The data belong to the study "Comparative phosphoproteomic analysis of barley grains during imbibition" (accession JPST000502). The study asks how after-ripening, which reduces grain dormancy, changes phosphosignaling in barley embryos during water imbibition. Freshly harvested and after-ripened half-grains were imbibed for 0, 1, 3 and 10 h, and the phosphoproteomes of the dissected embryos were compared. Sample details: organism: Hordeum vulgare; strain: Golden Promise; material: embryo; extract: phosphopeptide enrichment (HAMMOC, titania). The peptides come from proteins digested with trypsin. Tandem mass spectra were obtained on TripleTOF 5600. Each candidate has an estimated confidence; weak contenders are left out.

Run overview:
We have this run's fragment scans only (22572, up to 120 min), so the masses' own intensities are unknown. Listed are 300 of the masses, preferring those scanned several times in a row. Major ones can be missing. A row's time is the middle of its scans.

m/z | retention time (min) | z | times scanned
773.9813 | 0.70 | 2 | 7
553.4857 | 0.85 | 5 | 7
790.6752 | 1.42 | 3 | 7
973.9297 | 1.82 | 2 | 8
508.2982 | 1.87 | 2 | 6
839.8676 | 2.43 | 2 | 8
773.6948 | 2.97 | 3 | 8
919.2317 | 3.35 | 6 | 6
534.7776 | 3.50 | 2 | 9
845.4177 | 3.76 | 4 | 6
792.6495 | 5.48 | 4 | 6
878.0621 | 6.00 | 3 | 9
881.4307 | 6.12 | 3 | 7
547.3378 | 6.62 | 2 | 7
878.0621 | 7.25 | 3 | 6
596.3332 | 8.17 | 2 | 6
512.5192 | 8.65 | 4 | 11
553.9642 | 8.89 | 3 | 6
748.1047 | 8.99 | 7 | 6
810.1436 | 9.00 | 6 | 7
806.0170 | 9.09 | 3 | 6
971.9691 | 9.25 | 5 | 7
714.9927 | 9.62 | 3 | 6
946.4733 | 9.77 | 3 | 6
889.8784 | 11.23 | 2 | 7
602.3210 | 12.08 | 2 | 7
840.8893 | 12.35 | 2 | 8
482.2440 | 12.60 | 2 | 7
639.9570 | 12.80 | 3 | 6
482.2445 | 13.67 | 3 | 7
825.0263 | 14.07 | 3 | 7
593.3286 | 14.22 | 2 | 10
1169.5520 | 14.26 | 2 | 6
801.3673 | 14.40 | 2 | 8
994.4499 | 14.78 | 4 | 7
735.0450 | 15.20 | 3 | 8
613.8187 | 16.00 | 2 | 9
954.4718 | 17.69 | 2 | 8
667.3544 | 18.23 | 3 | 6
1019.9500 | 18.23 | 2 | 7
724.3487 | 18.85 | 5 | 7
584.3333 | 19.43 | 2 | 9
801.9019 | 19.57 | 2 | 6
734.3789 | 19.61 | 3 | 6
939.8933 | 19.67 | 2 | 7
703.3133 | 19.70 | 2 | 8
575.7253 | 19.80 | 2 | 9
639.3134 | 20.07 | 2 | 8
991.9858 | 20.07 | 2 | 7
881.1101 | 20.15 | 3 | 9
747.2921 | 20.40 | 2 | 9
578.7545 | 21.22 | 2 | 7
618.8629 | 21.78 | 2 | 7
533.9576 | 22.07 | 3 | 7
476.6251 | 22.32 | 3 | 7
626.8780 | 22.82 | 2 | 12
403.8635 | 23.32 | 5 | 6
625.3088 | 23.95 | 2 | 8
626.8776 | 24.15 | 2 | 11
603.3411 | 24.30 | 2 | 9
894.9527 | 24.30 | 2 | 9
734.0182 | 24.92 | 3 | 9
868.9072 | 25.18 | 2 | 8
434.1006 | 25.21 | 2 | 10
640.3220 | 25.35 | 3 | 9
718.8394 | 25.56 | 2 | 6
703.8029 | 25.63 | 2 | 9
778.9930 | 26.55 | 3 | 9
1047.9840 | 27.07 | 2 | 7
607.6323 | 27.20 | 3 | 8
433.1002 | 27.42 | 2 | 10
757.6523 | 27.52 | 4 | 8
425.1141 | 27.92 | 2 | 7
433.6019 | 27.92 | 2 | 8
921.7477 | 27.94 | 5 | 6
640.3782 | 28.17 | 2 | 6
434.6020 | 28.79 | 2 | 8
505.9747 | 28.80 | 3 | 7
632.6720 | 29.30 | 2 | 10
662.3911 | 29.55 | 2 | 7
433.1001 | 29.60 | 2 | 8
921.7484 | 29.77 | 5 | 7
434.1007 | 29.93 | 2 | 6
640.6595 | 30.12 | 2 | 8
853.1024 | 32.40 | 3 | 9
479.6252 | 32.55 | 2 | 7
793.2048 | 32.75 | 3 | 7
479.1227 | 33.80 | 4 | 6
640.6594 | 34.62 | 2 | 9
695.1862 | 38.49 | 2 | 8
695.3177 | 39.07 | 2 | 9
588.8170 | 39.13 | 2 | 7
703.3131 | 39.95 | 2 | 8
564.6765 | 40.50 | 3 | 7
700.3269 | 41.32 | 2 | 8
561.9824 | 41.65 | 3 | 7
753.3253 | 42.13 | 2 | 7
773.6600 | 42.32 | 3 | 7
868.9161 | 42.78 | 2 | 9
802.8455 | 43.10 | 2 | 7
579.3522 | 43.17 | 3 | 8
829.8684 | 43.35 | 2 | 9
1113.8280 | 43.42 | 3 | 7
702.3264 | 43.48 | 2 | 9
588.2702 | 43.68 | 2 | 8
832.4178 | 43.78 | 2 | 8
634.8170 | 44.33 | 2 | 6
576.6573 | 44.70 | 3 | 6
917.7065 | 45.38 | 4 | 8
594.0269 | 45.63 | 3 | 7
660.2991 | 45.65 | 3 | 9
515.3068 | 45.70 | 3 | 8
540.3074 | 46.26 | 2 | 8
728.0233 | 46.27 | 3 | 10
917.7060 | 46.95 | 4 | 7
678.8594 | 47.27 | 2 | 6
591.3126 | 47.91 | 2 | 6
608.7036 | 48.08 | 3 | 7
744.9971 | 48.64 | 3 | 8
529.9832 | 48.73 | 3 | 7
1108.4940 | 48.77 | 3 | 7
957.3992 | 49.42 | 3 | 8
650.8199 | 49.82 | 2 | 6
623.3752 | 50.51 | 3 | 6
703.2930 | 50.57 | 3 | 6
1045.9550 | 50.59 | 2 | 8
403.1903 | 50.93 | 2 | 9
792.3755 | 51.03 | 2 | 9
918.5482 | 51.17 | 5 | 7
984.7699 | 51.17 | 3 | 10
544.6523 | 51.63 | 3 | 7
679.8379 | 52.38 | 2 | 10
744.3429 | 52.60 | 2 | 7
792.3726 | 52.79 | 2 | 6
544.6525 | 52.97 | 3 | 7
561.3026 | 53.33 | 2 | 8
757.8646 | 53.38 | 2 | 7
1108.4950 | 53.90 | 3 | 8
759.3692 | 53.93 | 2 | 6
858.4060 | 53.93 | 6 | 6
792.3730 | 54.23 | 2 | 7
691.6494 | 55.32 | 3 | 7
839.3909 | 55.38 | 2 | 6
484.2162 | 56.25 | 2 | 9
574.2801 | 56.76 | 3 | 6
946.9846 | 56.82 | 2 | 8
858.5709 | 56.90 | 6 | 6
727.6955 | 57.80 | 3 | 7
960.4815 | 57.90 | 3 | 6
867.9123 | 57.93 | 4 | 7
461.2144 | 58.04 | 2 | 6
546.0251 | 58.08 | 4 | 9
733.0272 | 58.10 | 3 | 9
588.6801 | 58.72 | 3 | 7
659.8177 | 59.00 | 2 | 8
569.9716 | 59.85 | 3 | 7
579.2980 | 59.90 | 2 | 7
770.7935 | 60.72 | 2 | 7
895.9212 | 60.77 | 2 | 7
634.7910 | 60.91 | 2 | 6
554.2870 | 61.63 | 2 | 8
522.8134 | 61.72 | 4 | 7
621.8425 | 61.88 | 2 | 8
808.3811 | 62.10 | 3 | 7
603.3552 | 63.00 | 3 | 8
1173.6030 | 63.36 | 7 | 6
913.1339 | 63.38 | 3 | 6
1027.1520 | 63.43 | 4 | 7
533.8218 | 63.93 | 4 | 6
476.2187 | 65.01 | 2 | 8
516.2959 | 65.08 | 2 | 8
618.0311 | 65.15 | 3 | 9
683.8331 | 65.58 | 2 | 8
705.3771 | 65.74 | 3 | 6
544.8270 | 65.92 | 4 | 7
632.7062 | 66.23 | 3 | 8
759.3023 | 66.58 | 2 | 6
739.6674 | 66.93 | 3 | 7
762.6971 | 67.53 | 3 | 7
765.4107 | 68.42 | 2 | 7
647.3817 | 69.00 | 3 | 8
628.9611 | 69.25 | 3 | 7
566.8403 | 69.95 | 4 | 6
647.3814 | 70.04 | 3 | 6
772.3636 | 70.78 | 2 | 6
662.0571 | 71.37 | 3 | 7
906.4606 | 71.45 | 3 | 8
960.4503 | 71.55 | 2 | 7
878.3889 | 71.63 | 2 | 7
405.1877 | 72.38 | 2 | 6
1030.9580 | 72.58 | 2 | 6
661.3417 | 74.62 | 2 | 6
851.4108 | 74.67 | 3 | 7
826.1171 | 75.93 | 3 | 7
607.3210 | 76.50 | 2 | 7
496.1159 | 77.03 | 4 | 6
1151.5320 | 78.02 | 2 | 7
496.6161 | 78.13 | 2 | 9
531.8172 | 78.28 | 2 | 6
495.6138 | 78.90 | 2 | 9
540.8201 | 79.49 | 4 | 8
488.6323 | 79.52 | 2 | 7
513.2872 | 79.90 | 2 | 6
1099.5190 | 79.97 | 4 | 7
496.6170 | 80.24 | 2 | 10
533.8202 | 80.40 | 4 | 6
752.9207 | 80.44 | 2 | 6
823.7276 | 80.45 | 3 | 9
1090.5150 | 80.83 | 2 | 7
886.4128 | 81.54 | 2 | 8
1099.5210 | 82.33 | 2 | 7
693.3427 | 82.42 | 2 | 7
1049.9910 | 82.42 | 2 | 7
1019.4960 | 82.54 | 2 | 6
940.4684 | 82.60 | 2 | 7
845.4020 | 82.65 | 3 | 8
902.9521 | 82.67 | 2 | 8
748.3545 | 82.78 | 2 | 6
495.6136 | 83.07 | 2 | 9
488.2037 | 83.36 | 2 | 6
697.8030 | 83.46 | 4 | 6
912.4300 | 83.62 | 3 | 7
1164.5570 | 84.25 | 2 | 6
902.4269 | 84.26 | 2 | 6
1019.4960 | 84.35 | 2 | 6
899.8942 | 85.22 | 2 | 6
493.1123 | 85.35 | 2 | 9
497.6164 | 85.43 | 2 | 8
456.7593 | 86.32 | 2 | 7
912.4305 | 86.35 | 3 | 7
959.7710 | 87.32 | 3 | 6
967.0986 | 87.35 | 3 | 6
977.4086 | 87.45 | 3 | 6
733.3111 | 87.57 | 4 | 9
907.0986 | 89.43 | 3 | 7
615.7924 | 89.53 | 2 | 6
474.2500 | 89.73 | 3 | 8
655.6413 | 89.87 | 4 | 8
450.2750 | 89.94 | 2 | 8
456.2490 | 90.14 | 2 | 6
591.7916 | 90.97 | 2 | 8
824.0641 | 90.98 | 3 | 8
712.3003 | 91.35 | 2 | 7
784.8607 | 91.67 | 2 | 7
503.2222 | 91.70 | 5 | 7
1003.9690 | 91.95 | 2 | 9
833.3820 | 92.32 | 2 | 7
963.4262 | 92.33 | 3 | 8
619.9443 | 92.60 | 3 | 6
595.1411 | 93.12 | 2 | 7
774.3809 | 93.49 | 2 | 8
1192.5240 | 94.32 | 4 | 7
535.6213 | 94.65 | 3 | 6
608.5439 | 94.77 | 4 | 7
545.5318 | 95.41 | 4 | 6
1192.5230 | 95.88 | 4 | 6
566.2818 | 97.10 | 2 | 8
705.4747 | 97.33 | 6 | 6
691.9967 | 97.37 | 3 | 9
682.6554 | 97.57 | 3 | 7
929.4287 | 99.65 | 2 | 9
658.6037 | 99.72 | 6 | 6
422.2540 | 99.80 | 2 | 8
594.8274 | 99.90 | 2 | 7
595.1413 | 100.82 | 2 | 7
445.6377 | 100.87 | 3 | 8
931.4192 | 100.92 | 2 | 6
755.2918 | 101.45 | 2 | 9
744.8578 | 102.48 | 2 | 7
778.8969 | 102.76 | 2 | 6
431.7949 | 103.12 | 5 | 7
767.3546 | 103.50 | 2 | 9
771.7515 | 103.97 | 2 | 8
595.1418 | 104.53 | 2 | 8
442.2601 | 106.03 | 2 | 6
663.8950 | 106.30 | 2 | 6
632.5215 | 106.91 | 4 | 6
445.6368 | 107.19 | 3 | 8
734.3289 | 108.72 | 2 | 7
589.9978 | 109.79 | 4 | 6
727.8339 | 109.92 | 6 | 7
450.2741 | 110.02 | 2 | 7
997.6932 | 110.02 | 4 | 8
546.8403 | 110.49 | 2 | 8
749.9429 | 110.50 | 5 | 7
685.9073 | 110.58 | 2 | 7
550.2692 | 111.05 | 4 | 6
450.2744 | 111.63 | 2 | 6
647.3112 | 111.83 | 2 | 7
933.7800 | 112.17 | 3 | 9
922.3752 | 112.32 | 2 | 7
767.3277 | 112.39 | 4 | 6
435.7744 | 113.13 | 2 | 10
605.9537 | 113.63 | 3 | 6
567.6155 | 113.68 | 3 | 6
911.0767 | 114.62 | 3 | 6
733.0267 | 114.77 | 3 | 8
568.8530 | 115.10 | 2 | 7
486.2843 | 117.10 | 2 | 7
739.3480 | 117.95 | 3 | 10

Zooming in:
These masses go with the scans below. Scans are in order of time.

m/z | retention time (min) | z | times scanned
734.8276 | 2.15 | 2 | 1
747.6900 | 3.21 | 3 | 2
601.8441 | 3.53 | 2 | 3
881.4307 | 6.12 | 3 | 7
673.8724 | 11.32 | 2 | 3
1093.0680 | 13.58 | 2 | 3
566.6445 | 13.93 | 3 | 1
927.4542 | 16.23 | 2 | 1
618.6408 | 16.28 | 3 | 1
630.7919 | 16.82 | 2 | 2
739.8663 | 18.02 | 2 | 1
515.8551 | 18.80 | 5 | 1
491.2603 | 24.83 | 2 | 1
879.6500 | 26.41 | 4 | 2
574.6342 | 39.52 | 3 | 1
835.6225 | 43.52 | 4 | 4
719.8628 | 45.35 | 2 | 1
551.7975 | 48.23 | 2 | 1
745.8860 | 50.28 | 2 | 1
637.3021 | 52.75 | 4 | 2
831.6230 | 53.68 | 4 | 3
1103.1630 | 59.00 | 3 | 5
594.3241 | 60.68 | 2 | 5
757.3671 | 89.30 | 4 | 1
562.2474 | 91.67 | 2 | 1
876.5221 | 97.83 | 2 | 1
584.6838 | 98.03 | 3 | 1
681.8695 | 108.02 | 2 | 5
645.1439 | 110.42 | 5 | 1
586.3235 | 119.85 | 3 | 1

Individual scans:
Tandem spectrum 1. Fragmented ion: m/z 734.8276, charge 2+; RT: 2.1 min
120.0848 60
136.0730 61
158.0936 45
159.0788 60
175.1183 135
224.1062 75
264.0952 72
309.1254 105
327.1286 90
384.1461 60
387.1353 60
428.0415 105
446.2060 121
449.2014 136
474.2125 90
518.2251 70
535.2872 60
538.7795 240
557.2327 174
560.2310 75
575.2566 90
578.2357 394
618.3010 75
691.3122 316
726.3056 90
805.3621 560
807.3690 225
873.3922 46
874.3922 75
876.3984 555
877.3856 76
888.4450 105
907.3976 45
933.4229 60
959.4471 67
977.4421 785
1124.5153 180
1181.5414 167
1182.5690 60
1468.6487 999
Rank 1: EGTGFTANLEC(+57.02)NR (near certain, 99%)
Peak labels: y1 (175.1183), y3 (449.2014), y4 (578.2357), y5 (691.3122), y6 (805.3621), y7 (876.3984), y8 (977.4421), y9 (1124.5153), y10 (1181.5414), y1-NH3 (158.0936), y4-H2O (560.2310), y8-H2O (959.4471), b4-H2O (327.1286), b6-H2O (575.2566), b9-NH3 (874.3922), a2 (159.0788), precursor-NH3^2+ (726.3056), precursor (1468.6487)

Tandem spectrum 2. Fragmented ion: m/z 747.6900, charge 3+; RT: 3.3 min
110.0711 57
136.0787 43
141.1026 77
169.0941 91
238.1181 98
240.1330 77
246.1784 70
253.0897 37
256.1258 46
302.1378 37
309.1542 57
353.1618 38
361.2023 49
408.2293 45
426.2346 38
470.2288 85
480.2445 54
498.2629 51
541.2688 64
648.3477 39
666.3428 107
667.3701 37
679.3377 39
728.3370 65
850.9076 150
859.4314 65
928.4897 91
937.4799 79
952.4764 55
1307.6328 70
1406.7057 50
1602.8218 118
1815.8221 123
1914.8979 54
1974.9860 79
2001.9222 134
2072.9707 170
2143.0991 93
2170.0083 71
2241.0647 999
Rank 1: APASVDPVVDDVSRS(+79.97)PAHDVK (very likely, 90%); else APASVDPVVDDVS(+79.97)RSPAHDVK (long shot, 10%)
The peaks do not settle the modification site.
Peak labels, assuming the first: y2 (246.1784), y3 (361.2023), y4 (498.2629), y15^2+ (850.9076), y16 (1815.8221), y17 (1914.8979), y18 (2001.9222), y19 (2072.9707), y20 (2170.0083), b2 (169.0941), b3 (240.1330), b5 (426.2346), b6 (541.2688), y6-H2O (648.3477), y12-H3PO4 (1307.6328), y13-H3PO4 (1406.7057), y15-H3PO4 (1602.8218), y16-H3PO4^2+ (859.4314), y18-H3PO4^2+ (952.4764), y19-H3PO4 (1974.9860), b4-H2O (309.1542), b5-H2O (408.2293), a2 (141.1026), Imm-H (110.0711)

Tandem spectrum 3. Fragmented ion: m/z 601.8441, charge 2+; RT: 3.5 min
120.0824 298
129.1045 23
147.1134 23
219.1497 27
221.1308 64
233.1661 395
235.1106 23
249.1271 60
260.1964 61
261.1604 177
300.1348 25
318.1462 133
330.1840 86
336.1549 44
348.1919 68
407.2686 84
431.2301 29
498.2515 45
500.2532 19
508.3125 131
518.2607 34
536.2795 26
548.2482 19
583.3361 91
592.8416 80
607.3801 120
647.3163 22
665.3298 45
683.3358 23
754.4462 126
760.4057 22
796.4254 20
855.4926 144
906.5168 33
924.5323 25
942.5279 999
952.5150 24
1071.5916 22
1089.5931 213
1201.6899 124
Rank 1: IFSTFVTFLK (near certain, 99%)
Peak labels: y1 (147.1134), y2 (260.1964), y3 (407.2686), y4 (508.3125), y5 (607.3801), y6 (754.4462), y7 (855.4926), y8 (942.5279), y9 (1089.5931), b2 (261.1604), b3 (348.1919), b7 (796.4254), y8-H2O (924.5323), y9-H2O (1071.5916), b3-H2O (330.1840), b4-H2O (431.2301), a2 (233.1661), precursor-H2O^2+ (592.8416), FST-H2O internal (318.1462), FST internal (336.1549), Imm-F (120.0824)

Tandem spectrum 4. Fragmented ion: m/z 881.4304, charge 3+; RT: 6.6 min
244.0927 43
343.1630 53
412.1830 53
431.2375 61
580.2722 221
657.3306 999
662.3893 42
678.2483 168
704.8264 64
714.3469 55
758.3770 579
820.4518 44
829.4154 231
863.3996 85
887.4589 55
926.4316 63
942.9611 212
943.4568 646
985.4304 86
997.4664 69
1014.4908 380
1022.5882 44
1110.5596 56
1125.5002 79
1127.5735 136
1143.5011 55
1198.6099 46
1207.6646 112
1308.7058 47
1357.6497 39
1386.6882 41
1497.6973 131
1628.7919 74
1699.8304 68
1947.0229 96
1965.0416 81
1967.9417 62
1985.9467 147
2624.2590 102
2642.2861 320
Rank 1: DAGVS(+79.97)PAPPIGTLTSALANATPEQQR (near certain, 99%)
Peak labels: y3 (431.2375), y5 (657.3306), y6 (758.3770), y7 (829.4154), y8 (943.4568), y9 (1014.4908), y10 (1127.5735), y11 (1198.6099), y13 (1386.6882), y19 (1965.0416), b3 (244.0927), b4 (343.1630), b7 (678.2483), b10 (985.4304), b12 (1143.5011), b14 (1357.6497), b17 (1628.7919), b18 (1699.8304), b21 (1985.9467), y8-NH3 (926.4316), y9-NH3 (997.4664), y10-NH3 (1110.5596), y19-H2O (1947.0229), b5-H3PO4 (412.1830), b7-H3PO4 (580.2722), b10-H3PO4 (887.4589), b12-H2O (1125.5002), b16-H2O (1497.6973), b21-H2O (1967.9417), precursor (2642.2861)

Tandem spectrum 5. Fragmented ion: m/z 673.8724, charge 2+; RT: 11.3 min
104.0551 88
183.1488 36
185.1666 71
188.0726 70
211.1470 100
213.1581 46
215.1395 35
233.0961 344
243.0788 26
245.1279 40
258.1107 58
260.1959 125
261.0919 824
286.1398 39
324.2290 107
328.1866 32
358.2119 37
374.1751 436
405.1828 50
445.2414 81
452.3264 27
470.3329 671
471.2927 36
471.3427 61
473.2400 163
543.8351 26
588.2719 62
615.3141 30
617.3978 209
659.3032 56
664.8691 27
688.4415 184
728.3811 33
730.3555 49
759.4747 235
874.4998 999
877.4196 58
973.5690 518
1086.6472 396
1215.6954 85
Rank 1: MELVDAAFPLLK (near certain, 99%)
Peak labels: y2 (260.1959), y4 (470.3329), y5 (617.3978), y6 (688.4415), y7 (759.4747), y8 (874.4998), y9 (973.5690), y10 (1086.6472), y10^2+ (543.8351), y11 (1215.6954), b2 (261.0919), b3 (374.1751), b4 (473.2400), b5 (588.2719), b6 (659.3032), b7 (730.3555), b8 (877.4196), b2-H2O (243.0788), a2 (233.0961), precursor-H2O^2+ (664.8691), LV internal (213.1581), FP internal (245.1279), VDA internal (286.1398), PLL internal (324.2290), LVD internal (328.1866), FPL internal (358.2119), FPLL internal (471.2927), Imm-M (104.0551)

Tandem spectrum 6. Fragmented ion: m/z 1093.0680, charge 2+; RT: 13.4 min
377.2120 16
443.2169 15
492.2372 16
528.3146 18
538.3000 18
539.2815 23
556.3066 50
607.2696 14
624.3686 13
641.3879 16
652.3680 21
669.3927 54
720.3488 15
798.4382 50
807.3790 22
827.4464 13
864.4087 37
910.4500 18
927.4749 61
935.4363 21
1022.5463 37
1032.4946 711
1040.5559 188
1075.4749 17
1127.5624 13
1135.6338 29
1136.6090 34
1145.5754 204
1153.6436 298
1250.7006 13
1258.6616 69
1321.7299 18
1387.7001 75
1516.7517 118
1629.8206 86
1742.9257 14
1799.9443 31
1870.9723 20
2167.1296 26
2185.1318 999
Rank 1: NVTAGLIEEILPAGSIDN(+0.98)TTR (near certain, 98%)
Peak labels: y3 (377.2120), y4 (492.2372), y5 (607.2696), y6 (720.3488), y7 (807.3790), y8 (864.4087), y9 (935.4363), y10 (1032.4946), y11 (1145.5754), y12 (1258.6616), y13 (1387.7001), y14 (1516.7517), y15 (1629.8206), y16 (1742.9257), y17 (1799.9443), y18 (1870.9723), b5 (443.2169), b6 (556.3066), b7 (669.3927), b8 (798.4382), b9 (927.4749), b10 (1040.5559), b11 (1153.6436), b12 (1250.7006), b13 (1321.7299), y11-H2O (1127.5624), b6-H2O (538.3000), b6-NH3 (539.2815), b7-NH3 (652.3680), b9-NH3 (910.4500), b10-H2O (1022.5463), b11-H2O (1135.6338), b11-NH3 (1136.6090), a6 (528.3146), precursor (2185.1318)

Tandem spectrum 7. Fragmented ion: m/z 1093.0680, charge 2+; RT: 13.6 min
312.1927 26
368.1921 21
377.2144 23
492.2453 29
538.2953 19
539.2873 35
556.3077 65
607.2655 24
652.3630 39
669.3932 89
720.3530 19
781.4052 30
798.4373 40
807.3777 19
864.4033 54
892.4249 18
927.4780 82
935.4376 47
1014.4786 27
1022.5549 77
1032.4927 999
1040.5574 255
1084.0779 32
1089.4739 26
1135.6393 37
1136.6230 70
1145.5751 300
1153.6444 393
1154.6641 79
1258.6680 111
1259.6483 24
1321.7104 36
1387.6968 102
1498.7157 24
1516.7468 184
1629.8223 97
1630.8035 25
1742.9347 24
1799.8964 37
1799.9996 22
The same precursor as scan 6 and at about the same time. Recurring here: that scan's y9, y10, y11, y12, y13, y14, y15 and y16.
Rank 1: NVTAGLIEEILPAGSIDN(+0.98)TTR (near certain, 98%)
Peak labels: y3 (377.2144), y4 (492.2453), y5 (607.2655), y6 (720.3530), y7 (807.3777), y8 (864.4033), y9 (935.4376), y10 (1032.4927), y11 (1145.5751), y12 (1258.6680), y13 (1387.6968), y14 (1516.7468), y15 (1629.8223), y16 (1742.9347), b6 (556.3077), b7 (669.3932), b8 (798.4373), b9 (927.4780), b10 (1040.5574), b11 (1153.6444), y10-H2O (1014.4786), y14-H2O (1498.7157), b4-H2O (368.1921), b6-H2O (538.2953), b6-NH3 (539.2873), b7-NH3 (652.3630), b8-NH3 (781.4052), b10-H2O (1022.5549), b11-H2O (1135.6393), b11-NH3 (1136.6230), precursor-H2O^2+ (1084.0779)

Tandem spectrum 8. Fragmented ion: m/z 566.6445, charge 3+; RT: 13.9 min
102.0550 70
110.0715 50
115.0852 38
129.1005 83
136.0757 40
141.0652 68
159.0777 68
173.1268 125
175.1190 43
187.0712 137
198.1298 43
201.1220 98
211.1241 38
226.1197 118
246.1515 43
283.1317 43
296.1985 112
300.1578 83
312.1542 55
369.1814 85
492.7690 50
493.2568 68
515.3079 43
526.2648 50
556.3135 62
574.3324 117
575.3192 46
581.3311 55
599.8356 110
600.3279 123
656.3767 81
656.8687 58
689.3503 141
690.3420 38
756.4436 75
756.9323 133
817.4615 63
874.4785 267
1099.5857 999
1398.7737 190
Rank 1: GELSLVPQGKDQSLAR (near certain, 99%)
Peak labels: y1 (175.1190), y2 (246.1515), y5 (574.3324), y6 (689.3503), y7 (817.4615), y8 (874.4785), y10 (1099.5857), y11^2+ (599.8356), y12^2+ (656.3767), y13 (1398.7737), y14^2+ (756.4436), b2 (187.0712), b3 (300.1578), y5-H2O (556.3135), y9-H2O^2+ (492.7690), y9-NH3^2+ (493.2568), b4-H2O (369.1814), b6-H2O (581.3311), a2 (159.0777), LS internal (201.1220), PQ internal (226.1197), PQGKD internal (526.2648), Imm-E (102.0550)

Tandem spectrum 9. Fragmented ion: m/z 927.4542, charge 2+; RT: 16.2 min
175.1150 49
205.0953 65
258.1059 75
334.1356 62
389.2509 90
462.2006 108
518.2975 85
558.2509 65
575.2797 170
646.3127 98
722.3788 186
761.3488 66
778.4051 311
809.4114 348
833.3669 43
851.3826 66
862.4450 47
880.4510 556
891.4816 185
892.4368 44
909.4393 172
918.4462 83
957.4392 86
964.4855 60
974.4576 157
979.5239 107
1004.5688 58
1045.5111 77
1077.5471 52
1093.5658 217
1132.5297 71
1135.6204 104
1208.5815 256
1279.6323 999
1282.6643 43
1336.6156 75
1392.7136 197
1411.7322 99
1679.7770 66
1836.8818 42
Rank 1: GFEQIADNVASGFETIR (near certain, 99%)
Peak labels: y3 (389.2509), y4 (518.2975), y6 (722.3788), y7 (809.4114), y8 (880.4510), y9 (979.5239), y10 (1093.5658), y11 (1208.5815), y12 (1279.6323), y13 (1392.7136), b2 (205.0953), b3 (334.1356), b4 (462.2006), b5 (575.2797), b6 (646.3127), b7 (761.3488), b9 (974.4576), b10 (1045.5111), b11 (1132.5297), b13 (1336.6156), b16 (1679.7770), y8-H2O (862.4450), b5-NH3 (558.2509), b9-NH3 (957.4392), precursor-H2O^2+ (918.4462), EQ internal (258.1059)

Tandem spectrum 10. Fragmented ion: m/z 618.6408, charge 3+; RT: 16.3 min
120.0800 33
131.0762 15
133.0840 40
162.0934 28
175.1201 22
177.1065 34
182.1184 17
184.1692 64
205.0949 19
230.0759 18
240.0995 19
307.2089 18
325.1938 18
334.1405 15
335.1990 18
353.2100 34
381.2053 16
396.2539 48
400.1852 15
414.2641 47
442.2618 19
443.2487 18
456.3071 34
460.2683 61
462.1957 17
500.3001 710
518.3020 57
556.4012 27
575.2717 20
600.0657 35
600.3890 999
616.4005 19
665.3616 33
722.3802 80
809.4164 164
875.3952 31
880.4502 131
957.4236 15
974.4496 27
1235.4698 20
Same neutral mass as scan 9, in a different charge state and at about the same time. Shared peaks include scan 9's b3, b4, b5, b9, y4, y6, y7 and y8.
Rank 1: GFEQIADNVASGFETIR (near certain, 99%)
Peak labels: y1 (175.1201), y4 (518.3020), y5 (665.3616), y6 (722.3802), y7 (809.4164), y8 (880.4502), b2 (205.0949), b3 (334.1405), b4 (462.1957), b5 (575.2717), b8 (875.3952), b9 (974.4496), b9-NH3 (957.4236), ADNV internal (400.1852), Imm-F (120.0800)

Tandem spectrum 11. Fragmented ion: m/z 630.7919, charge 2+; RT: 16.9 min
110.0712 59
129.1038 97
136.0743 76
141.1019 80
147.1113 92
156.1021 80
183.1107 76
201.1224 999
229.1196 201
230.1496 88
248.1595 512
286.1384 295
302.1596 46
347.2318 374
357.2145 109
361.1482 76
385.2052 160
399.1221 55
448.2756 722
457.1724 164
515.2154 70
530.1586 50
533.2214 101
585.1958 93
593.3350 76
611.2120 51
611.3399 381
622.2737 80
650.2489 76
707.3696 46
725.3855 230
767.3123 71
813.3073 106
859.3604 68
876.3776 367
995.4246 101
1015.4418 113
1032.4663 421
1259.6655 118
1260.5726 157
Rank 1: DIGVC(+47.98)NYTVTK (very likely, 90%)
Peak labels: y1 (147.1113), y2 (248.1595), y3 (347.2318), y4 (448.2756), y5 (611.3399), y6 (725.3855), y7 (876.3776), y9 (1032.4663), b2 (229.1196), b3 (286.1384), b4 (385.2052), b6 (650.2489), b7 (813.3073), y1-H2O (129.1038), y2-H2O (230.1496), y5-H2O (593.3350), y6-H2O (707.3696), y7-NH3 (859.3604), y9-NH3 (1015.4418), b9-H2O (995.4246), a2 (201.1224), a4 (357.2145), precursor-NH3^2+ (622.2737), precursor (1260.5726), C(+47.98)NYT internal (530.1586), Imm-Y (136.0743)

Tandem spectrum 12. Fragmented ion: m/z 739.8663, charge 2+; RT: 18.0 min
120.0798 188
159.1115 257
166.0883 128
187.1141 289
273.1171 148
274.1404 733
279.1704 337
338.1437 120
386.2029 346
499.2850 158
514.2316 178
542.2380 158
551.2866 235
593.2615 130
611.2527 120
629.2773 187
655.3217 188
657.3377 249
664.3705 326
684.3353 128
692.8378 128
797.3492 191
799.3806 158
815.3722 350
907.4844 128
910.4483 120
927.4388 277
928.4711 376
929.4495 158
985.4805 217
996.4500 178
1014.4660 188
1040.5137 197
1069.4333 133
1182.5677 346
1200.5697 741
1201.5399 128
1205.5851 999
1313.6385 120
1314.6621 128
Rank 1: SVSPGGSGWLGSQLF (near certain, 99%)
Peak labels: y1 (166.0883), y2 (279.1704), y5 (551.2866), y6 (664.3705), y8 (907.4844), y12 (1205.5851), b3 (274.1404), b8 (629.2773), b9 (815.3722), b11 (985.4805), b13 (1200.5697), b14 (1313.6385), b9-H2O (797.3492), b10-H2O (910.4483), b13-H2O (1182.5677), a2 (159.1115), LGSQ internal (386.2029), PGGSGW internal (542.2380), Imm-F (120.0798)

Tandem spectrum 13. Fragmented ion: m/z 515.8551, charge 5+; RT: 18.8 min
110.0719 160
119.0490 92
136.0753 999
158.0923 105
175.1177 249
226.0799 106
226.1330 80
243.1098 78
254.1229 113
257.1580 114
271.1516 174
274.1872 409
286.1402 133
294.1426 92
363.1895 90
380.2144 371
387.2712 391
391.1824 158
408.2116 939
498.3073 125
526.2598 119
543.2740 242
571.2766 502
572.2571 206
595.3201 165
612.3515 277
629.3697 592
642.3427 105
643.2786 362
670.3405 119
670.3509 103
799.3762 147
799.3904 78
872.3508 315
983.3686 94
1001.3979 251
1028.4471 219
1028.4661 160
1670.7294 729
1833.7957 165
Rank 1: RNHYVEGGDAGNREDYINQLVR (near certain, 98%)
Peak labels: y1 (175.1177), y2 (274.1872), y3 (387.2712), y5 (629.3697), b2 (271.1516), b3 (408.2116), b4 (571.2766), b4^2+ (286.1402), b5 (670.3405), b6 (799.3904), b9 (1028.4471), b15 (1670.7294), b16 (1833.7957), y1-NH3 (158.0923), y2-NH3 (257.1580), y4-NH3 (498.3073), y5-NH3 (612.3515), b2-NH3 (254.1229), b3-NH3 (391.1824), a3 (380.2144), a5 (642.3427), NQ internal (243.1098), Imm-H (110.0719), Imm-Y (136.0753)

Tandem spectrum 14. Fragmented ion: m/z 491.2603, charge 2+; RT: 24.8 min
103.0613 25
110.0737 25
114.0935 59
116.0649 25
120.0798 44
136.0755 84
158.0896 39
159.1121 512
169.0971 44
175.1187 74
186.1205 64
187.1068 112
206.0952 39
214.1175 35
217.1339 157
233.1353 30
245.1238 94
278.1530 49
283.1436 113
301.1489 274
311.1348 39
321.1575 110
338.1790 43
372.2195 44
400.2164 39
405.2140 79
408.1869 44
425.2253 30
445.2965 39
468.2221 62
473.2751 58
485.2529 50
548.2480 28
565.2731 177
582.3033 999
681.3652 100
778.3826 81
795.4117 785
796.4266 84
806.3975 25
Rank 1: SVNVPFYR (near certain, 99%)
Peak labels: y1 (175.1187), y2 (338.1790), y3 (485.2529), y4 (582.3033), y5 (681.3652), y6 (795.4117), b2 (187.1068), b3 (301.1489), b4 (400.2164), y1-NH3 (158.0896), y2-NH3 (321.1575), y3-NH3 (468.2221), y4-NH3 (565.2731), y6-NH3 (778.3826), b2-H2O (169.0971), b3-H2O (283.1436), a2 (159.1121), a4 (372.2195), VN internal (214.1175), FY internal (311.1348), PFY internal (408.1869), Imm-F (120.0798), Imm-Y (136.0755)

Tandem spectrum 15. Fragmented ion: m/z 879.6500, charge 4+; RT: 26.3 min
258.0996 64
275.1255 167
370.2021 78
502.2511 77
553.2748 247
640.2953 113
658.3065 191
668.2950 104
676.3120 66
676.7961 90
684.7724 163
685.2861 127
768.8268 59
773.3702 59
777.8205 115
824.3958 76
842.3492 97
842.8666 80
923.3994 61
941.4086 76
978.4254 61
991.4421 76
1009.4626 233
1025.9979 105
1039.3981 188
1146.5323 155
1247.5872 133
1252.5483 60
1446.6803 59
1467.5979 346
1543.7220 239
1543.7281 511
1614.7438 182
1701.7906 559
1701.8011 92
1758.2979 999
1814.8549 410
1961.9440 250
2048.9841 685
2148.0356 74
Rank 1: HHLGGSS(+79.97)PGETNNVSFLSAPAQTHQGGVDTNYR (toss-up, 55%); else HHLGGSSPGET(+79.97)NNVSFLSAPAQTHQGGVDTNYR (long shot, 25%); else HHLGGS(+79.97)SPGETNNVSFLSAPAQTHQGGVDTNYR (long shot, 20%)
The peaks do not settle the modification site.
Peak labels, assuming the first: y4 (553.2748), y5 (668.2950), y7 (824.3958), y9 (1009.4626), y10 (1146.5323), y11 (1247.5872), y13 (1446.6803), y14 (1543.7220), y15 (1614.7438), y16 (1701.7906), y17 (1814.8549), y18 (1961.9440), y19 (2048.9841), y20 (2148.0356), b2 (275.1255), b5 (502.2511), b10 (1039.3981), b13^2+ (684.7724), b14 (1467.5979), b15^2+ (777.8205), y9-H2O (991.4421), b3-H2O (370.2021), b7-H3PO4 (658.3065), b10-H3PO4 (941.4086), b15-H2O^2+ (768.8268), b16-H2O^2+ (842.3492), b19-NH3^2+ (978.4254), precursor^2+ (1758.2979)

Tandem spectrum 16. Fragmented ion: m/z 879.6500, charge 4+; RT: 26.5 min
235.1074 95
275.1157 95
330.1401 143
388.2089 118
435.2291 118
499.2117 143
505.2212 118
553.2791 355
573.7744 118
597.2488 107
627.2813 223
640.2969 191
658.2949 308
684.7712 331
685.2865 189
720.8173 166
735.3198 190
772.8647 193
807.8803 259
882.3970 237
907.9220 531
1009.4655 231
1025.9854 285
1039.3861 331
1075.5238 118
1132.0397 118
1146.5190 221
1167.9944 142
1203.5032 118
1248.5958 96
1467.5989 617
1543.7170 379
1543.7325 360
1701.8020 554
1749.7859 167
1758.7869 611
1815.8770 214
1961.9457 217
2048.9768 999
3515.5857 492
Rank 1: HHLGGSS(+79.97)PGETNNVSFLSAPAQTHQGGVDTNYR (likely, 65%); else HHLGGS(+79.97)SPGETNNVSFLSAPAQTHQGGVDTNYR (long shot, 20%)
The peaks do not settle the modification site.
Peak labels, assuming the first: y4 (553.2791), y9 (1009.4655), y10 (1146.5190), y10^2+ (573.7744), y14 (1543.7325), y15^2+ (807.8803), y16 (1701.8020), y18 (1961.9457), y19 (2048.9768), b3 (388.2089), b10 (1039.3861), b13^2+ (684.7712), b14 (1467.5989), b19^3+ (658.2949), precursor (3515.5857), SF internal (235.1074), TNN internal (330.1401), PGETN internal (499.2117)

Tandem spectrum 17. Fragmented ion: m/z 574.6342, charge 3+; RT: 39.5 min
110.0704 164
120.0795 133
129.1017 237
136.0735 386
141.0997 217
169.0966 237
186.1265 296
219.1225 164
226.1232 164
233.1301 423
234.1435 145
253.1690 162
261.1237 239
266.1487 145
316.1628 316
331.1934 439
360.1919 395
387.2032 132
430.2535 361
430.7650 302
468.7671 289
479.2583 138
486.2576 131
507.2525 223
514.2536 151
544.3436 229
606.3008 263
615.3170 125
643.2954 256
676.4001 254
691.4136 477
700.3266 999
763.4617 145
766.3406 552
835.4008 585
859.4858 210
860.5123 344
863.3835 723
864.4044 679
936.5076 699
Rank 1: IRDEEGYPAFALVNK (toss-up, 45%); else IRDEEGYPAFAIVNK (toss-up, 45%)
The sequence fits with Ile and with Leu.
Peak labels, assuming the first: y5 (544.3436), y6 (691.4136), y8^2+ (430.2535), b4 (514.2536), b5 (643.2954), b6 (700.3266), b7 (863.3835), y1-H2O (129.1017), b2-NH3 (253.1690), PAF internal (316.1628), PAFA internal (387.2032), Imm-F (120.0795), Imm-Y (136.0735)

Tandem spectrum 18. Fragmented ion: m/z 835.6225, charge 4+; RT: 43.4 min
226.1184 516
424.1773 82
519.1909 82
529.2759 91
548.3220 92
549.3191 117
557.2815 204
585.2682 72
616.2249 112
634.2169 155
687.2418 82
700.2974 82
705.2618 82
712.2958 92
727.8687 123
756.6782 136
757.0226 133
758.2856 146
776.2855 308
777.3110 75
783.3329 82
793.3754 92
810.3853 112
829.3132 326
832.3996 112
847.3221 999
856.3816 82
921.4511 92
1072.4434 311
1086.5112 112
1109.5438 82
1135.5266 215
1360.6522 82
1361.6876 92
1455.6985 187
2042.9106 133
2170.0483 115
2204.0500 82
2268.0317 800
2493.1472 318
Rank 1: AM(+15.99)DGQDAAAPQPGAPPHPSS(+79.97)PLTQQAM(+15.99)ELEGK (toss-up, 60%); else AM(+15.99)DGQDAAAPQPGAPPHPS(+79.97)SPLTQQAM(+15.99)ELEGK (long shot, 15%); else AM(+15.99)DGQDAAAPQPGAPPHPSSPLT(+79.97)QQAM(+15.99)ELEGK (long shot, 10%)
The peaks do not settle the modification site.
Peak labels, assuming the first: y7 (793.3754), y8 (921.4511), y12 (1360.6522), y15^2+ (856.3816), y18 (2042.9106), y21 (2268.0317), y21^3+ (756.6782), y23 (2493.1472), b5 (519.1909), b6 (634.2169), b7 (705.2618), b8 (776.2855), b9 (847.3221), b11 (1072.4434), y21-H3PO4 (2170.0483), b7-H2O (687.2418), b8-H2O (758.2856), b9-H2O (829.3132), PQ internal (226.1184), PGAPPH internal (557.2815)

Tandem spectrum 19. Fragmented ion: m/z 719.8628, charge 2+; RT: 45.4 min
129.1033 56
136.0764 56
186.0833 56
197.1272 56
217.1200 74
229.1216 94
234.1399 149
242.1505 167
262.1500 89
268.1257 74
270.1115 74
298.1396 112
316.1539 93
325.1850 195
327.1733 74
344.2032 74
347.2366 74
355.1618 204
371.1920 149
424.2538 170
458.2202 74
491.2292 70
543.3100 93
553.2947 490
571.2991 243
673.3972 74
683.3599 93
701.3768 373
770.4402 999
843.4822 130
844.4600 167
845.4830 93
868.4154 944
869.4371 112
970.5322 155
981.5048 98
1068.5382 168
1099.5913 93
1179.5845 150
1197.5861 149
Rank 1: AAVESIPSGS(+79.97)LLSK (toss-up, 45%); else AAVESIPS(+79.97)GSLLSK (toss-up, 40%)
The peaks do not settle the modification site.
Peak labels, assuming the first: y8 (868.4154), y9 (981.5048), y10 (1068.5382), y11 (1197.5861), b3 (242.1505), b4 (371.1920), b5 (458.2202), b6 (571.2991), y1-H2O (129.1033), y2-NH3 (217.1200), y7-H3PO4 (673.3972), y8-H3PO4 (770.4402), y11-H3PO4 (1099.5913), y11-H2O (1179.5845), b6-H2O (553.2947), a6 (543.3100)

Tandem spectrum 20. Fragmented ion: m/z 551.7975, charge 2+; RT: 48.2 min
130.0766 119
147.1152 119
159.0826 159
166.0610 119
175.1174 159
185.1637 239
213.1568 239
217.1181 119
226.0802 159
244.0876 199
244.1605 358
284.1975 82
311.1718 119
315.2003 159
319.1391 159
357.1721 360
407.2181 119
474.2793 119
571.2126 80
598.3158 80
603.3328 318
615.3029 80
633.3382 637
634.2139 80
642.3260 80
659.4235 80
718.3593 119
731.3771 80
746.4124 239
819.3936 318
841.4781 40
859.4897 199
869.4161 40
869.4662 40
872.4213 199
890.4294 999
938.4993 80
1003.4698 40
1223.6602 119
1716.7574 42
Rank 1: VLATDEWLR (near certain, 99%)
Peak labels: y1 (175.1174), y3 (474.2793), y4 (603.3328), y5 (718.3593), y6 (819.3936), y7 (890.4294), b2 (213.1568), b3 (284.1975), y7-H2O (872.4213), a2 (185.1637)

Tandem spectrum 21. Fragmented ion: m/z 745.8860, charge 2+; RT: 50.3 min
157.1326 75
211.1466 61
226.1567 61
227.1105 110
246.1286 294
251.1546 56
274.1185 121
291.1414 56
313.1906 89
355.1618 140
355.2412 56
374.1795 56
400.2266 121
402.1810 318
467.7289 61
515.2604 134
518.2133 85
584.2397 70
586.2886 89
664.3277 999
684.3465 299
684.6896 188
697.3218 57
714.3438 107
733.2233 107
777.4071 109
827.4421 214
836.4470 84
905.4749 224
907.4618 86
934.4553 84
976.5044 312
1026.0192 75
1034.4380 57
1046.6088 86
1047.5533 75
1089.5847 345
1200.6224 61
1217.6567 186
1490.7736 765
Rank 1: C(+57.02)LQLAQIPEQYK (near certain, 99%)
Peak labels: y5 (664.3277), y6 (777.4071), y7 (905.4749), y8 (976.5044), y9 (1089.5847), y10 (1217.6567), b2 (274.1185), b3 (402.1810), b4 (515.2604), b7 (827.4421), y10-NH3 (1200.6224), b6-NH3 (697.3218), b8-NH3 (907.4618), a2 (246.1286), a3 (374.1795), PEQ internal (355.1618)

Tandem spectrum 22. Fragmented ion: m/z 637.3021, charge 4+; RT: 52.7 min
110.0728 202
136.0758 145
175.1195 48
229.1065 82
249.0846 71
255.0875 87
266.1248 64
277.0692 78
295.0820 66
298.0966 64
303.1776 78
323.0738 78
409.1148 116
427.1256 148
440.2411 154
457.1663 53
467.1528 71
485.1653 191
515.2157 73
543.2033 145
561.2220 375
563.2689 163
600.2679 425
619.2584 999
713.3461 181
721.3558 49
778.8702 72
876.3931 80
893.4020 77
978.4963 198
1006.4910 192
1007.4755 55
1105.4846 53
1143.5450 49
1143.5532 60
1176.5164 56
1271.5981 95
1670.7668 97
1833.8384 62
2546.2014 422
Rank 1: HRGPDWSGLHQVADNYLC(+57.02)HQR (near certain, 99%)
Peak labels: y1 (175.1195), y2 (303.1776), y3 (440.2411), y4 (600.2679), y5 (713.3461), y8 (1105.4846), y9 (1176.5164), b5 (563.2689), b8 (893.4020), b9 (1006.4910), b10 (1143.5450), b11 (1271.5981), b13^2+ (721.3558), b14^2+ (778.8702), b15 (1670.7668), b16 (1833.8384), a9 (978.4963), precursor (2546.2014), Imm-H (110.0728), Imm-Y (136.0758)

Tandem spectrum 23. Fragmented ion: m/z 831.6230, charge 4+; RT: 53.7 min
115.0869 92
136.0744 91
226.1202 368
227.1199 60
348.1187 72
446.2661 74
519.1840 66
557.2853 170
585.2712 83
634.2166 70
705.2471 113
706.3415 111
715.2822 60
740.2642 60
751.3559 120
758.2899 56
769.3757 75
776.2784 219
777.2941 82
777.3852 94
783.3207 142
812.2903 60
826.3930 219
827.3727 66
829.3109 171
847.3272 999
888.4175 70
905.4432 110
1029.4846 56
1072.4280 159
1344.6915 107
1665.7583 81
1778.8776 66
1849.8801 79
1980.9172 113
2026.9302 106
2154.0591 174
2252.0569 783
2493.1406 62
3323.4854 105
Rank 1: AM(+15.99)DGQDAAAPQPGAPPHPSS(+79.97)PLTQQAMELEGK (likely, 70%); else AM(+15.99)DGQDAAAPQPGAPPHPS(+79.97)SPLTQQAMELEGK (long shot, 20%)
The peaks do not settle the modification site.
Peak labels, assuming the first: y4 (446.2661), y6 (706.3415), y7 (777.3852), y8 (905.4432), y12 (1344.6915), y18 (2026.9302), y21 (2252.0569), y21^3+ (751.3559), y23^3+ (826.3930), b5 (519.1840), b6 (634.2166), b7 (705.2471), b8 (776.2784), b9 (847.3272), b11 (1072.4280), y5-H2O (557.2853), y8-NH3 (888.4175), y21-H3PO4 (2154.0591), b8-H2O (758.2899), b9-H2O (829.3109), precursor-NH3^4+ (827.3727), precursor (3323.4854), PQ internal (226.1202)

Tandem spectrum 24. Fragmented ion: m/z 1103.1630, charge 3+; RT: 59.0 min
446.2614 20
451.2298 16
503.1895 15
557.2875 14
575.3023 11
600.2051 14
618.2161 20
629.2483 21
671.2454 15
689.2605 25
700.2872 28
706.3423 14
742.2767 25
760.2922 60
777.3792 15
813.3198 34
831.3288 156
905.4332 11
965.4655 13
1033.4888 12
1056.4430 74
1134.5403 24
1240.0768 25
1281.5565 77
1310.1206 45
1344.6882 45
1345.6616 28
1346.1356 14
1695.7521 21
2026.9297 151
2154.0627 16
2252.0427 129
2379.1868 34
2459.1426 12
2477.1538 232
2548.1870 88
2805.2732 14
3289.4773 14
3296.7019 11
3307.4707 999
Rank 1: AMDGQDAAAPQPGAPPHPSS(+79.97)PLTQQAMELEGK (likely, 80%); else AMDGQDAAAPQPGAPPHPS(+79.97)SPLTQQAMELEGK (long shot, 15%)
The peaks do not settle the modification site.
Peak labels, assuming the first: y4 (446.2614), y5 (575.3023), y6 (706.3423), y7 (777.3792), y8 (905.4332), y9 (1033.4888), y10 (1134.5403), y12 (1344.6882), y15 (1695.7521), y18 (2026.9297), y21 (2252.0427), y23 (2477.1538), y24 (2548.1870), y25^2+ (1310.1206), y27 (2805.2732), b5 (503.1895), b6 (618.2161), b7 (689.2605), b8 (760.2922), b9 (831.3288), b11 (1056.4430), b14 (1281.5565), y5-H2O (557.2875), y21-H3PO4 (2154.0627), y23-H3PO4 (2379.1868), y23-H2O (2459.1426), b6-H2O (600.2051), b7-H2O (671.2454), b8-H2O (742.2767), b9-H2O (813.3198), precursor (3307.4707), PQPGA internal (451.2298)

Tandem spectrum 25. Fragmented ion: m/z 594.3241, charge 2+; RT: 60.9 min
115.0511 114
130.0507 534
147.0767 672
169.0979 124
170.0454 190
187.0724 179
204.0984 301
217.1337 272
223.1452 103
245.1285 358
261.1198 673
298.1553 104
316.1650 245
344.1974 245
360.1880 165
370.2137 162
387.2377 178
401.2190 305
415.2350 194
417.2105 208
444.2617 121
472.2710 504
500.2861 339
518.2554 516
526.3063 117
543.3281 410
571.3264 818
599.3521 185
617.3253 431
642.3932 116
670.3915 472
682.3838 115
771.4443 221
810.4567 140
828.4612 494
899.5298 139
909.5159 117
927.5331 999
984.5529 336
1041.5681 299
Rank 1: APFVGVVTGVGGQ (near certain, 99%)
Peak labels: y1 (147.0767), y2 (204.0984), y3 (261.1198), y4 (360.1880), y5 (417.2105), y6 (518.2554), y7 (617.3253), b2 (169.0979), b3 (316.1650), b4 (415.2350), b6 (571.3264), b7 (670.3915), b8 (771.4443), b9 (828.4612), b10 (927.5331), b11 (984.5529), b12 (1041.5681), y1-NH3 (130.0507), y2-NH3 (187.0724), b3-H2O (298.1553), b9-H2O (810.4567), b10-H2O (909.5159), a4 (387.2377), a6 (543.3281), GG internal (115.0511), PF-CO internal (217.1337), PF internal (245.1285), PFV internal (344.1974), PFVG internal (401.2190), PFVGV internal (500.2861), PFVGVV internal (599.3521)

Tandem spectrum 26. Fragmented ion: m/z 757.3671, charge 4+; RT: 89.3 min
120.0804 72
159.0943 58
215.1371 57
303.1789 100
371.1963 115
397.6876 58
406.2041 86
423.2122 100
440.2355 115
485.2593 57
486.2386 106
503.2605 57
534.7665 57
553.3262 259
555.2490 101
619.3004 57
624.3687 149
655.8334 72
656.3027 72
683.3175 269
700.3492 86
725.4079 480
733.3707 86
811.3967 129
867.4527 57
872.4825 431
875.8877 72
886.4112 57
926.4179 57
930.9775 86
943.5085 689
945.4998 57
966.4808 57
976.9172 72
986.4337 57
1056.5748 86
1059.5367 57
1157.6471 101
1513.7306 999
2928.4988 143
Rank 1: RVDDS(+79.97)QKWAELDTGSTTIAFTALHQR (near certain, 99%)
Peak labels: y2 (303.1789), y3 (440.2355), y4 (553.3262), y5 (624.3687), y6 (725.4079), y7 (872.4825), y8 (943.5085), y9 (1056.5748), y10 (1157.6471), y17^2+ (930.9775), y18^2+ (966.4808), y19^2+ (1059.5367), b4 (486.2386), y3-NH3 (423.2122), b2-NH3^2+ (120.0804), b5-H3PO4 (555.2490), b6-H3PO4 (683.3175), b7-H3PO4 (811.3967), b7-H3PO4^2+ (406.2041), b9-H3PO4^2+ (534.7665), b11-H3PO4^2+ (655.8334), b15-H2O^2+ (875.8877), b16-H3PO4^2+ (886.4112), b17-H2O^2+ (976.9172), precursor^2+ (1513.7306), Imm-W (159.0943)

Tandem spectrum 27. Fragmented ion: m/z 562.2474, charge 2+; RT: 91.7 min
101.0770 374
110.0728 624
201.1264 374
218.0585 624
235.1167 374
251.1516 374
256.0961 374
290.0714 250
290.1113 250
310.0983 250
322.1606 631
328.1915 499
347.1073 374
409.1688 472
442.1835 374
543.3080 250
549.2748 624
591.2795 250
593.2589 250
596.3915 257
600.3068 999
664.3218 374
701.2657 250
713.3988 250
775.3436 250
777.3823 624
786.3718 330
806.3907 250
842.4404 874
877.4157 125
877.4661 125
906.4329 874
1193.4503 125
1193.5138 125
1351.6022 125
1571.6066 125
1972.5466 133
Rank 1: GC(+57.02)ELDNIM(+15.99)R (near certain, 98%)
Peak labels: y2 (322.1606), y4 (549.2748), y6 (777.3823), y7 (906.4329), b2 (218.0585), b3 (347.1073), y5-CH4SO (600.3068), b4-H2O (442.1835)

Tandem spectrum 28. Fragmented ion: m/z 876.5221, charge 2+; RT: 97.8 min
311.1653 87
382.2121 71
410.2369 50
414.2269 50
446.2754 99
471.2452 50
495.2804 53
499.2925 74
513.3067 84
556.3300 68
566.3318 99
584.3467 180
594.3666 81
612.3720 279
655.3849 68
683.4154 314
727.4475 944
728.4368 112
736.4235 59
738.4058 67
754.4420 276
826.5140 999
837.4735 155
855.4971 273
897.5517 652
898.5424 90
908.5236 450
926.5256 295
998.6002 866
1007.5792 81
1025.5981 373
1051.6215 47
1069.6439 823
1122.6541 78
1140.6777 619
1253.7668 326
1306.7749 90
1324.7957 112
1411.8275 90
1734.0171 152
Rank 1: VAVASALAATAVPAIVTAR (near certain, 99%)
Peak labels: y4 (446.2754), y7 (727.4475), y8 (826.5140), y9 (897.5517), y10 (998.6002), y11 (1069.6439), y12 (1140.6777), y13 (1253.7668), y14 (1324.7957), y15 (1411.8275), b6 (499.2925), b7 (612.3720), b8 (683.4154), b9 (754.4420), b10 (855.4971), b11 (926.5256), b12 (1025.5981), b13 (1122.6541), b15 (1306.7749), y11-H2O (1051.6215), b5-H2O (410.2369), b7-H2O (594.3666), b10-H2O (837.4735), b11-H2O (908.5236), b12-H2O (1007.5792), a11 (898.5424)

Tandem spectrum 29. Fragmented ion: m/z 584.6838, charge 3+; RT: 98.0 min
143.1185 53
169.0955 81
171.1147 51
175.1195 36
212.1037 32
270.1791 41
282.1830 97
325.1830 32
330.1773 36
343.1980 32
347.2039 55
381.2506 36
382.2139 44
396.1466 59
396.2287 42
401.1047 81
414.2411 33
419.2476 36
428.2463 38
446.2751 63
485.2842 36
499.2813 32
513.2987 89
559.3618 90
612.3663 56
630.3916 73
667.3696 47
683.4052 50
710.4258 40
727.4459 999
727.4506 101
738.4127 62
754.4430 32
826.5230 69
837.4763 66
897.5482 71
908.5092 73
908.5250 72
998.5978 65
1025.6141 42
Same neutral mass as scan 28, in a different charge state and at about the same time. Shared peaks include scan 28's b8, b9, b12, y4, y7, y8, y9 and y10.
Rank 1: VAVASALAATAVPAIVTAR (near certain, 99%)
Peak labels: y1 (175.1195), y3 (347.2039), y4 (446.2751), y5 (559.3618), y6 (630.3916), y7 (727.4459), y8 (826.5230), y9 (897.5482), y10 (998.5978), b2 (171.1147), b3 (270.1791), b5 (428.2463), b6 (499.2813), b7 (612.3663), b8 (683.4052), b9 (754.4430), b12 (1025.6141), y3-NH3 (330.1773), y7-NH3 (710.4258), b10-H2O (837.4763), b11-H2O (908.5250), a2 (143.1185), PA internal (169.0955), PAI internal (282.1830), ASAL internal (343.1980), VPAI internal (381.2506)

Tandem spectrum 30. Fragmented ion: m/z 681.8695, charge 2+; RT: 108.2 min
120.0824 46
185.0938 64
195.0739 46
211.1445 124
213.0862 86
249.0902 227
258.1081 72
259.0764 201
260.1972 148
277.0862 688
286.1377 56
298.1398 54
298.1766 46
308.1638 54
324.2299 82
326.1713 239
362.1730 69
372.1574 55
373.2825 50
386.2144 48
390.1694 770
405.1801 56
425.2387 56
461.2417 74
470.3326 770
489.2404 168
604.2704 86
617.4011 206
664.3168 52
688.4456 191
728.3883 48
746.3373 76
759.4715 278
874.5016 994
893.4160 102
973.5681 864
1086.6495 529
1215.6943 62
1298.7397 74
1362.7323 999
Against scan 5, this peptide measures about 15.99 Da heavier. The peaks in common include scan 5's y4, y5, y6, y7, y8, y9, y10 and y11. Moved by the same mass: that scan's b2 to 277.0862, b3 to 390.1694, b4 to 489.2404, b5 to 604.2704, b7 to 746.3373.
Rank 1: M(+15.99)ELVDAAFPLLK (near certain, 99%)
Peak labels: y2 (260.1972), y3 (373.2825), y4 (470.3326), y5 (617.4011), y6 (688.4456), y7 (759.4715), y8 (874.5016), y9 (973.5681), y10 (1086.6495), y11 (1215.6943), b2 (277.0862), b3 (390.1694), b4 (489.2404), b5 (604.2704), b7 (746.3373), b8 (893.4160), b2-CH4SO (213.0862), b2-H2O (259.0764), b3-CH4SO (326.1713), b3-H2O (372.1574), b4-CH4SO (425.2387), a2 (249.0902), a3 (362.1730), a4 (461.2417), precursor (1362.7323), PL internal (211.1445), DAA internal (258.1081), VDA internal (286.1377), PLL internal (324.2299), Imm-F (120.0824)

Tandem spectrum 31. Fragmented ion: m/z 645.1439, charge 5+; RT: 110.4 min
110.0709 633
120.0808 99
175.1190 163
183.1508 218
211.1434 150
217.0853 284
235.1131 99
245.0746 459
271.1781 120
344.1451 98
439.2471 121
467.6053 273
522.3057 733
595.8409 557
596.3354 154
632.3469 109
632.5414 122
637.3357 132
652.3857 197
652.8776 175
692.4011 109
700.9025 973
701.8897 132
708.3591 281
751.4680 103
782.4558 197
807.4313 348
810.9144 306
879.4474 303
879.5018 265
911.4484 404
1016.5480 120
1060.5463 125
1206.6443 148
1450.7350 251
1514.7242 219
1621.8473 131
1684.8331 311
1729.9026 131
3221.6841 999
Rank 1: DEVASM(+15.99)DRRPLLDLGHPLLNRVADSFIR (very likely, 90%)
Peak labels: y1 (175.1190), y4 (522.3057), y5 (637.3357), y6 (708.3591), y7 (807.4313), y10^2+ (595.8409), y11^2+ (652.3857), y12^2+ (700.9025), y12^3+ (467.6053), b2 (245.0746), b3 (344.1451), b13 (1514.7242), b15 (1684.8331), b16^2+ (911.4484), b27^3+ (1016.5480), y2-NH3 (271.1781), y9-NH3 (1060.5463), y12-NH3^2+ (692.4011), b13-CH4SO (1450.7350), a2 (217.0853), precursor-CH4SO^5+ (632.3469), precursor (3221.6841), PL-CO internal (183.1508), PL internal (211.1434), Imm-H (110.0709), Imm-F (120.0808)

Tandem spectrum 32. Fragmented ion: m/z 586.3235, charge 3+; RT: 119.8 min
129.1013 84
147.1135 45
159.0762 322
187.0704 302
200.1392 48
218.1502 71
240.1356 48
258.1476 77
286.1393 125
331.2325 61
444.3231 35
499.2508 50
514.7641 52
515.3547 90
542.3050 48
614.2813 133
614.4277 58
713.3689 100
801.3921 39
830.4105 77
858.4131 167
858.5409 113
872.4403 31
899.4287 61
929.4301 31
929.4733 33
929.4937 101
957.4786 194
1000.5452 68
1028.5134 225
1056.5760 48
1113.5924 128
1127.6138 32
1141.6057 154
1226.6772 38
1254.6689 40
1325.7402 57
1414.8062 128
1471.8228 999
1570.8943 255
Rank 1: DAVGGLDRDPFVALLAK (near certain, 99%)
Peak labels: y1 (147.1135), y2 (218.1502), y3 (331.2325), y4 (444.3231), y5 (515.3547), y6 (614.4277), y8 (858.5409), y13 (1414.8062), y14 (1471.8228), y15 (1570.8943), b2 (187.0704), b3 (286.1393), b9 (899.4287), y1-H2O (129.1013), y2-H2O (200.1392), y11-H2O (1226.6772), a2 (159.0762), a3 (258.1476)

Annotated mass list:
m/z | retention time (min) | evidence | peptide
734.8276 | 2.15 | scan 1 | EGTGFTANLEC(+57.02)NR
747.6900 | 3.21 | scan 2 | APASVDPVVDDVSRS(+79.97)PAHDVK (site uncertain)
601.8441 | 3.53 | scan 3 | IFSTFVTFLK
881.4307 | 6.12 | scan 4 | DAGVS(+79.97)PAPPIGTLTSALANATPEQQR
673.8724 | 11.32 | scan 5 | MELVDAAFPLLK
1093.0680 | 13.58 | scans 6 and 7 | NVTAGLIEEILPAGSIDN(+0.98)TTR
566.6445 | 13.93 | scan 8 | GELSLVPQGKDQSLAR
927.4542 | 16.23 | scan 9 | GFEQIADNVASGFETIR
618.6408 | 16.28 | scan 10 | GFEQIADNVASGFETIR
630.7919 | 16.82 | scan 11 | DIGVC(+47.98)NYTVTK
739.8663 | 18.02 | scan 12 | SVSPGGSGWLGSQLF
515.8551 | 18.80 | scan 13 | RNHYVEGGDAGNREDYINQLVR
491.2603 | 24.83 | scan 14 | SVNVPFYR
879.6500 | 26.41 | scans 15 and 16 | HHLGGSS(+79.97)PGETNNVSFLSAPAQTHQGGVDTNYR (site uncertain)
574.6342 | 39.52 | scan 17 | IRDEEGYPAFALVNK (I or L uncertain)
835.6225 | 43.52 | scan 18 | AM(+15.99)DGQDAAAPQPGAPPHPSS(+79.97)PLTQQAM(+15.99)ELEGK (site uncertain)
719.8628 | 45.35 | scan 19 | AAVESIPSGS(+79.97)LLSK (site uncertain)
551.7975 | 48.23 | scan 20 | VLATDEWLR
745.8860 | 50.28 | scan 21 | C(+57.02)LQLAQIPEQYK
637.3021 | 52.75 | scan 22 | HRGPDWSGLHQVADNYLC(+57.02)HQR
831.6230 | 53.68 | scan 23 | AM(+15.99)DGQDAAAPQPGAPPHPSS(+79.97)PLTQQAMELEGK (site uncertain)
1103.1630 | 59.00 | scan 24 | AMDGQDAAAPQPGAPPHPSS(+79.97)PLTQQAMELEGK (site uncertain)
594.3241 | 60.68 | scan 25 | APFVGVVTGVGGQ
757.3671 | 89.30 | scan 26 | RVDDS(+79.97)QKWAELDTGSTTIAFTALHQR
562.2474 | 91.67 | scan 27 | GC(+57.02)ELDNIM(+15.99)R
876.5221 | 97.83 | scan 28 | VAVASALAATAVPAIVTAR
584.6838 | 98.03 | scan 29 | VAVASALAATAVPAIVTAR
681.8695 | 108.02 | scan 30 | M(+15.99)ELVDAAFPLLK
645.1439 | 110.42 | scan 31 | DEVASM(+15.99)DRRPLLDLGHPLLNRVADSFIR
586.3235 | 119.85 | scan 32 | DAVGGLDRDPFVALLAK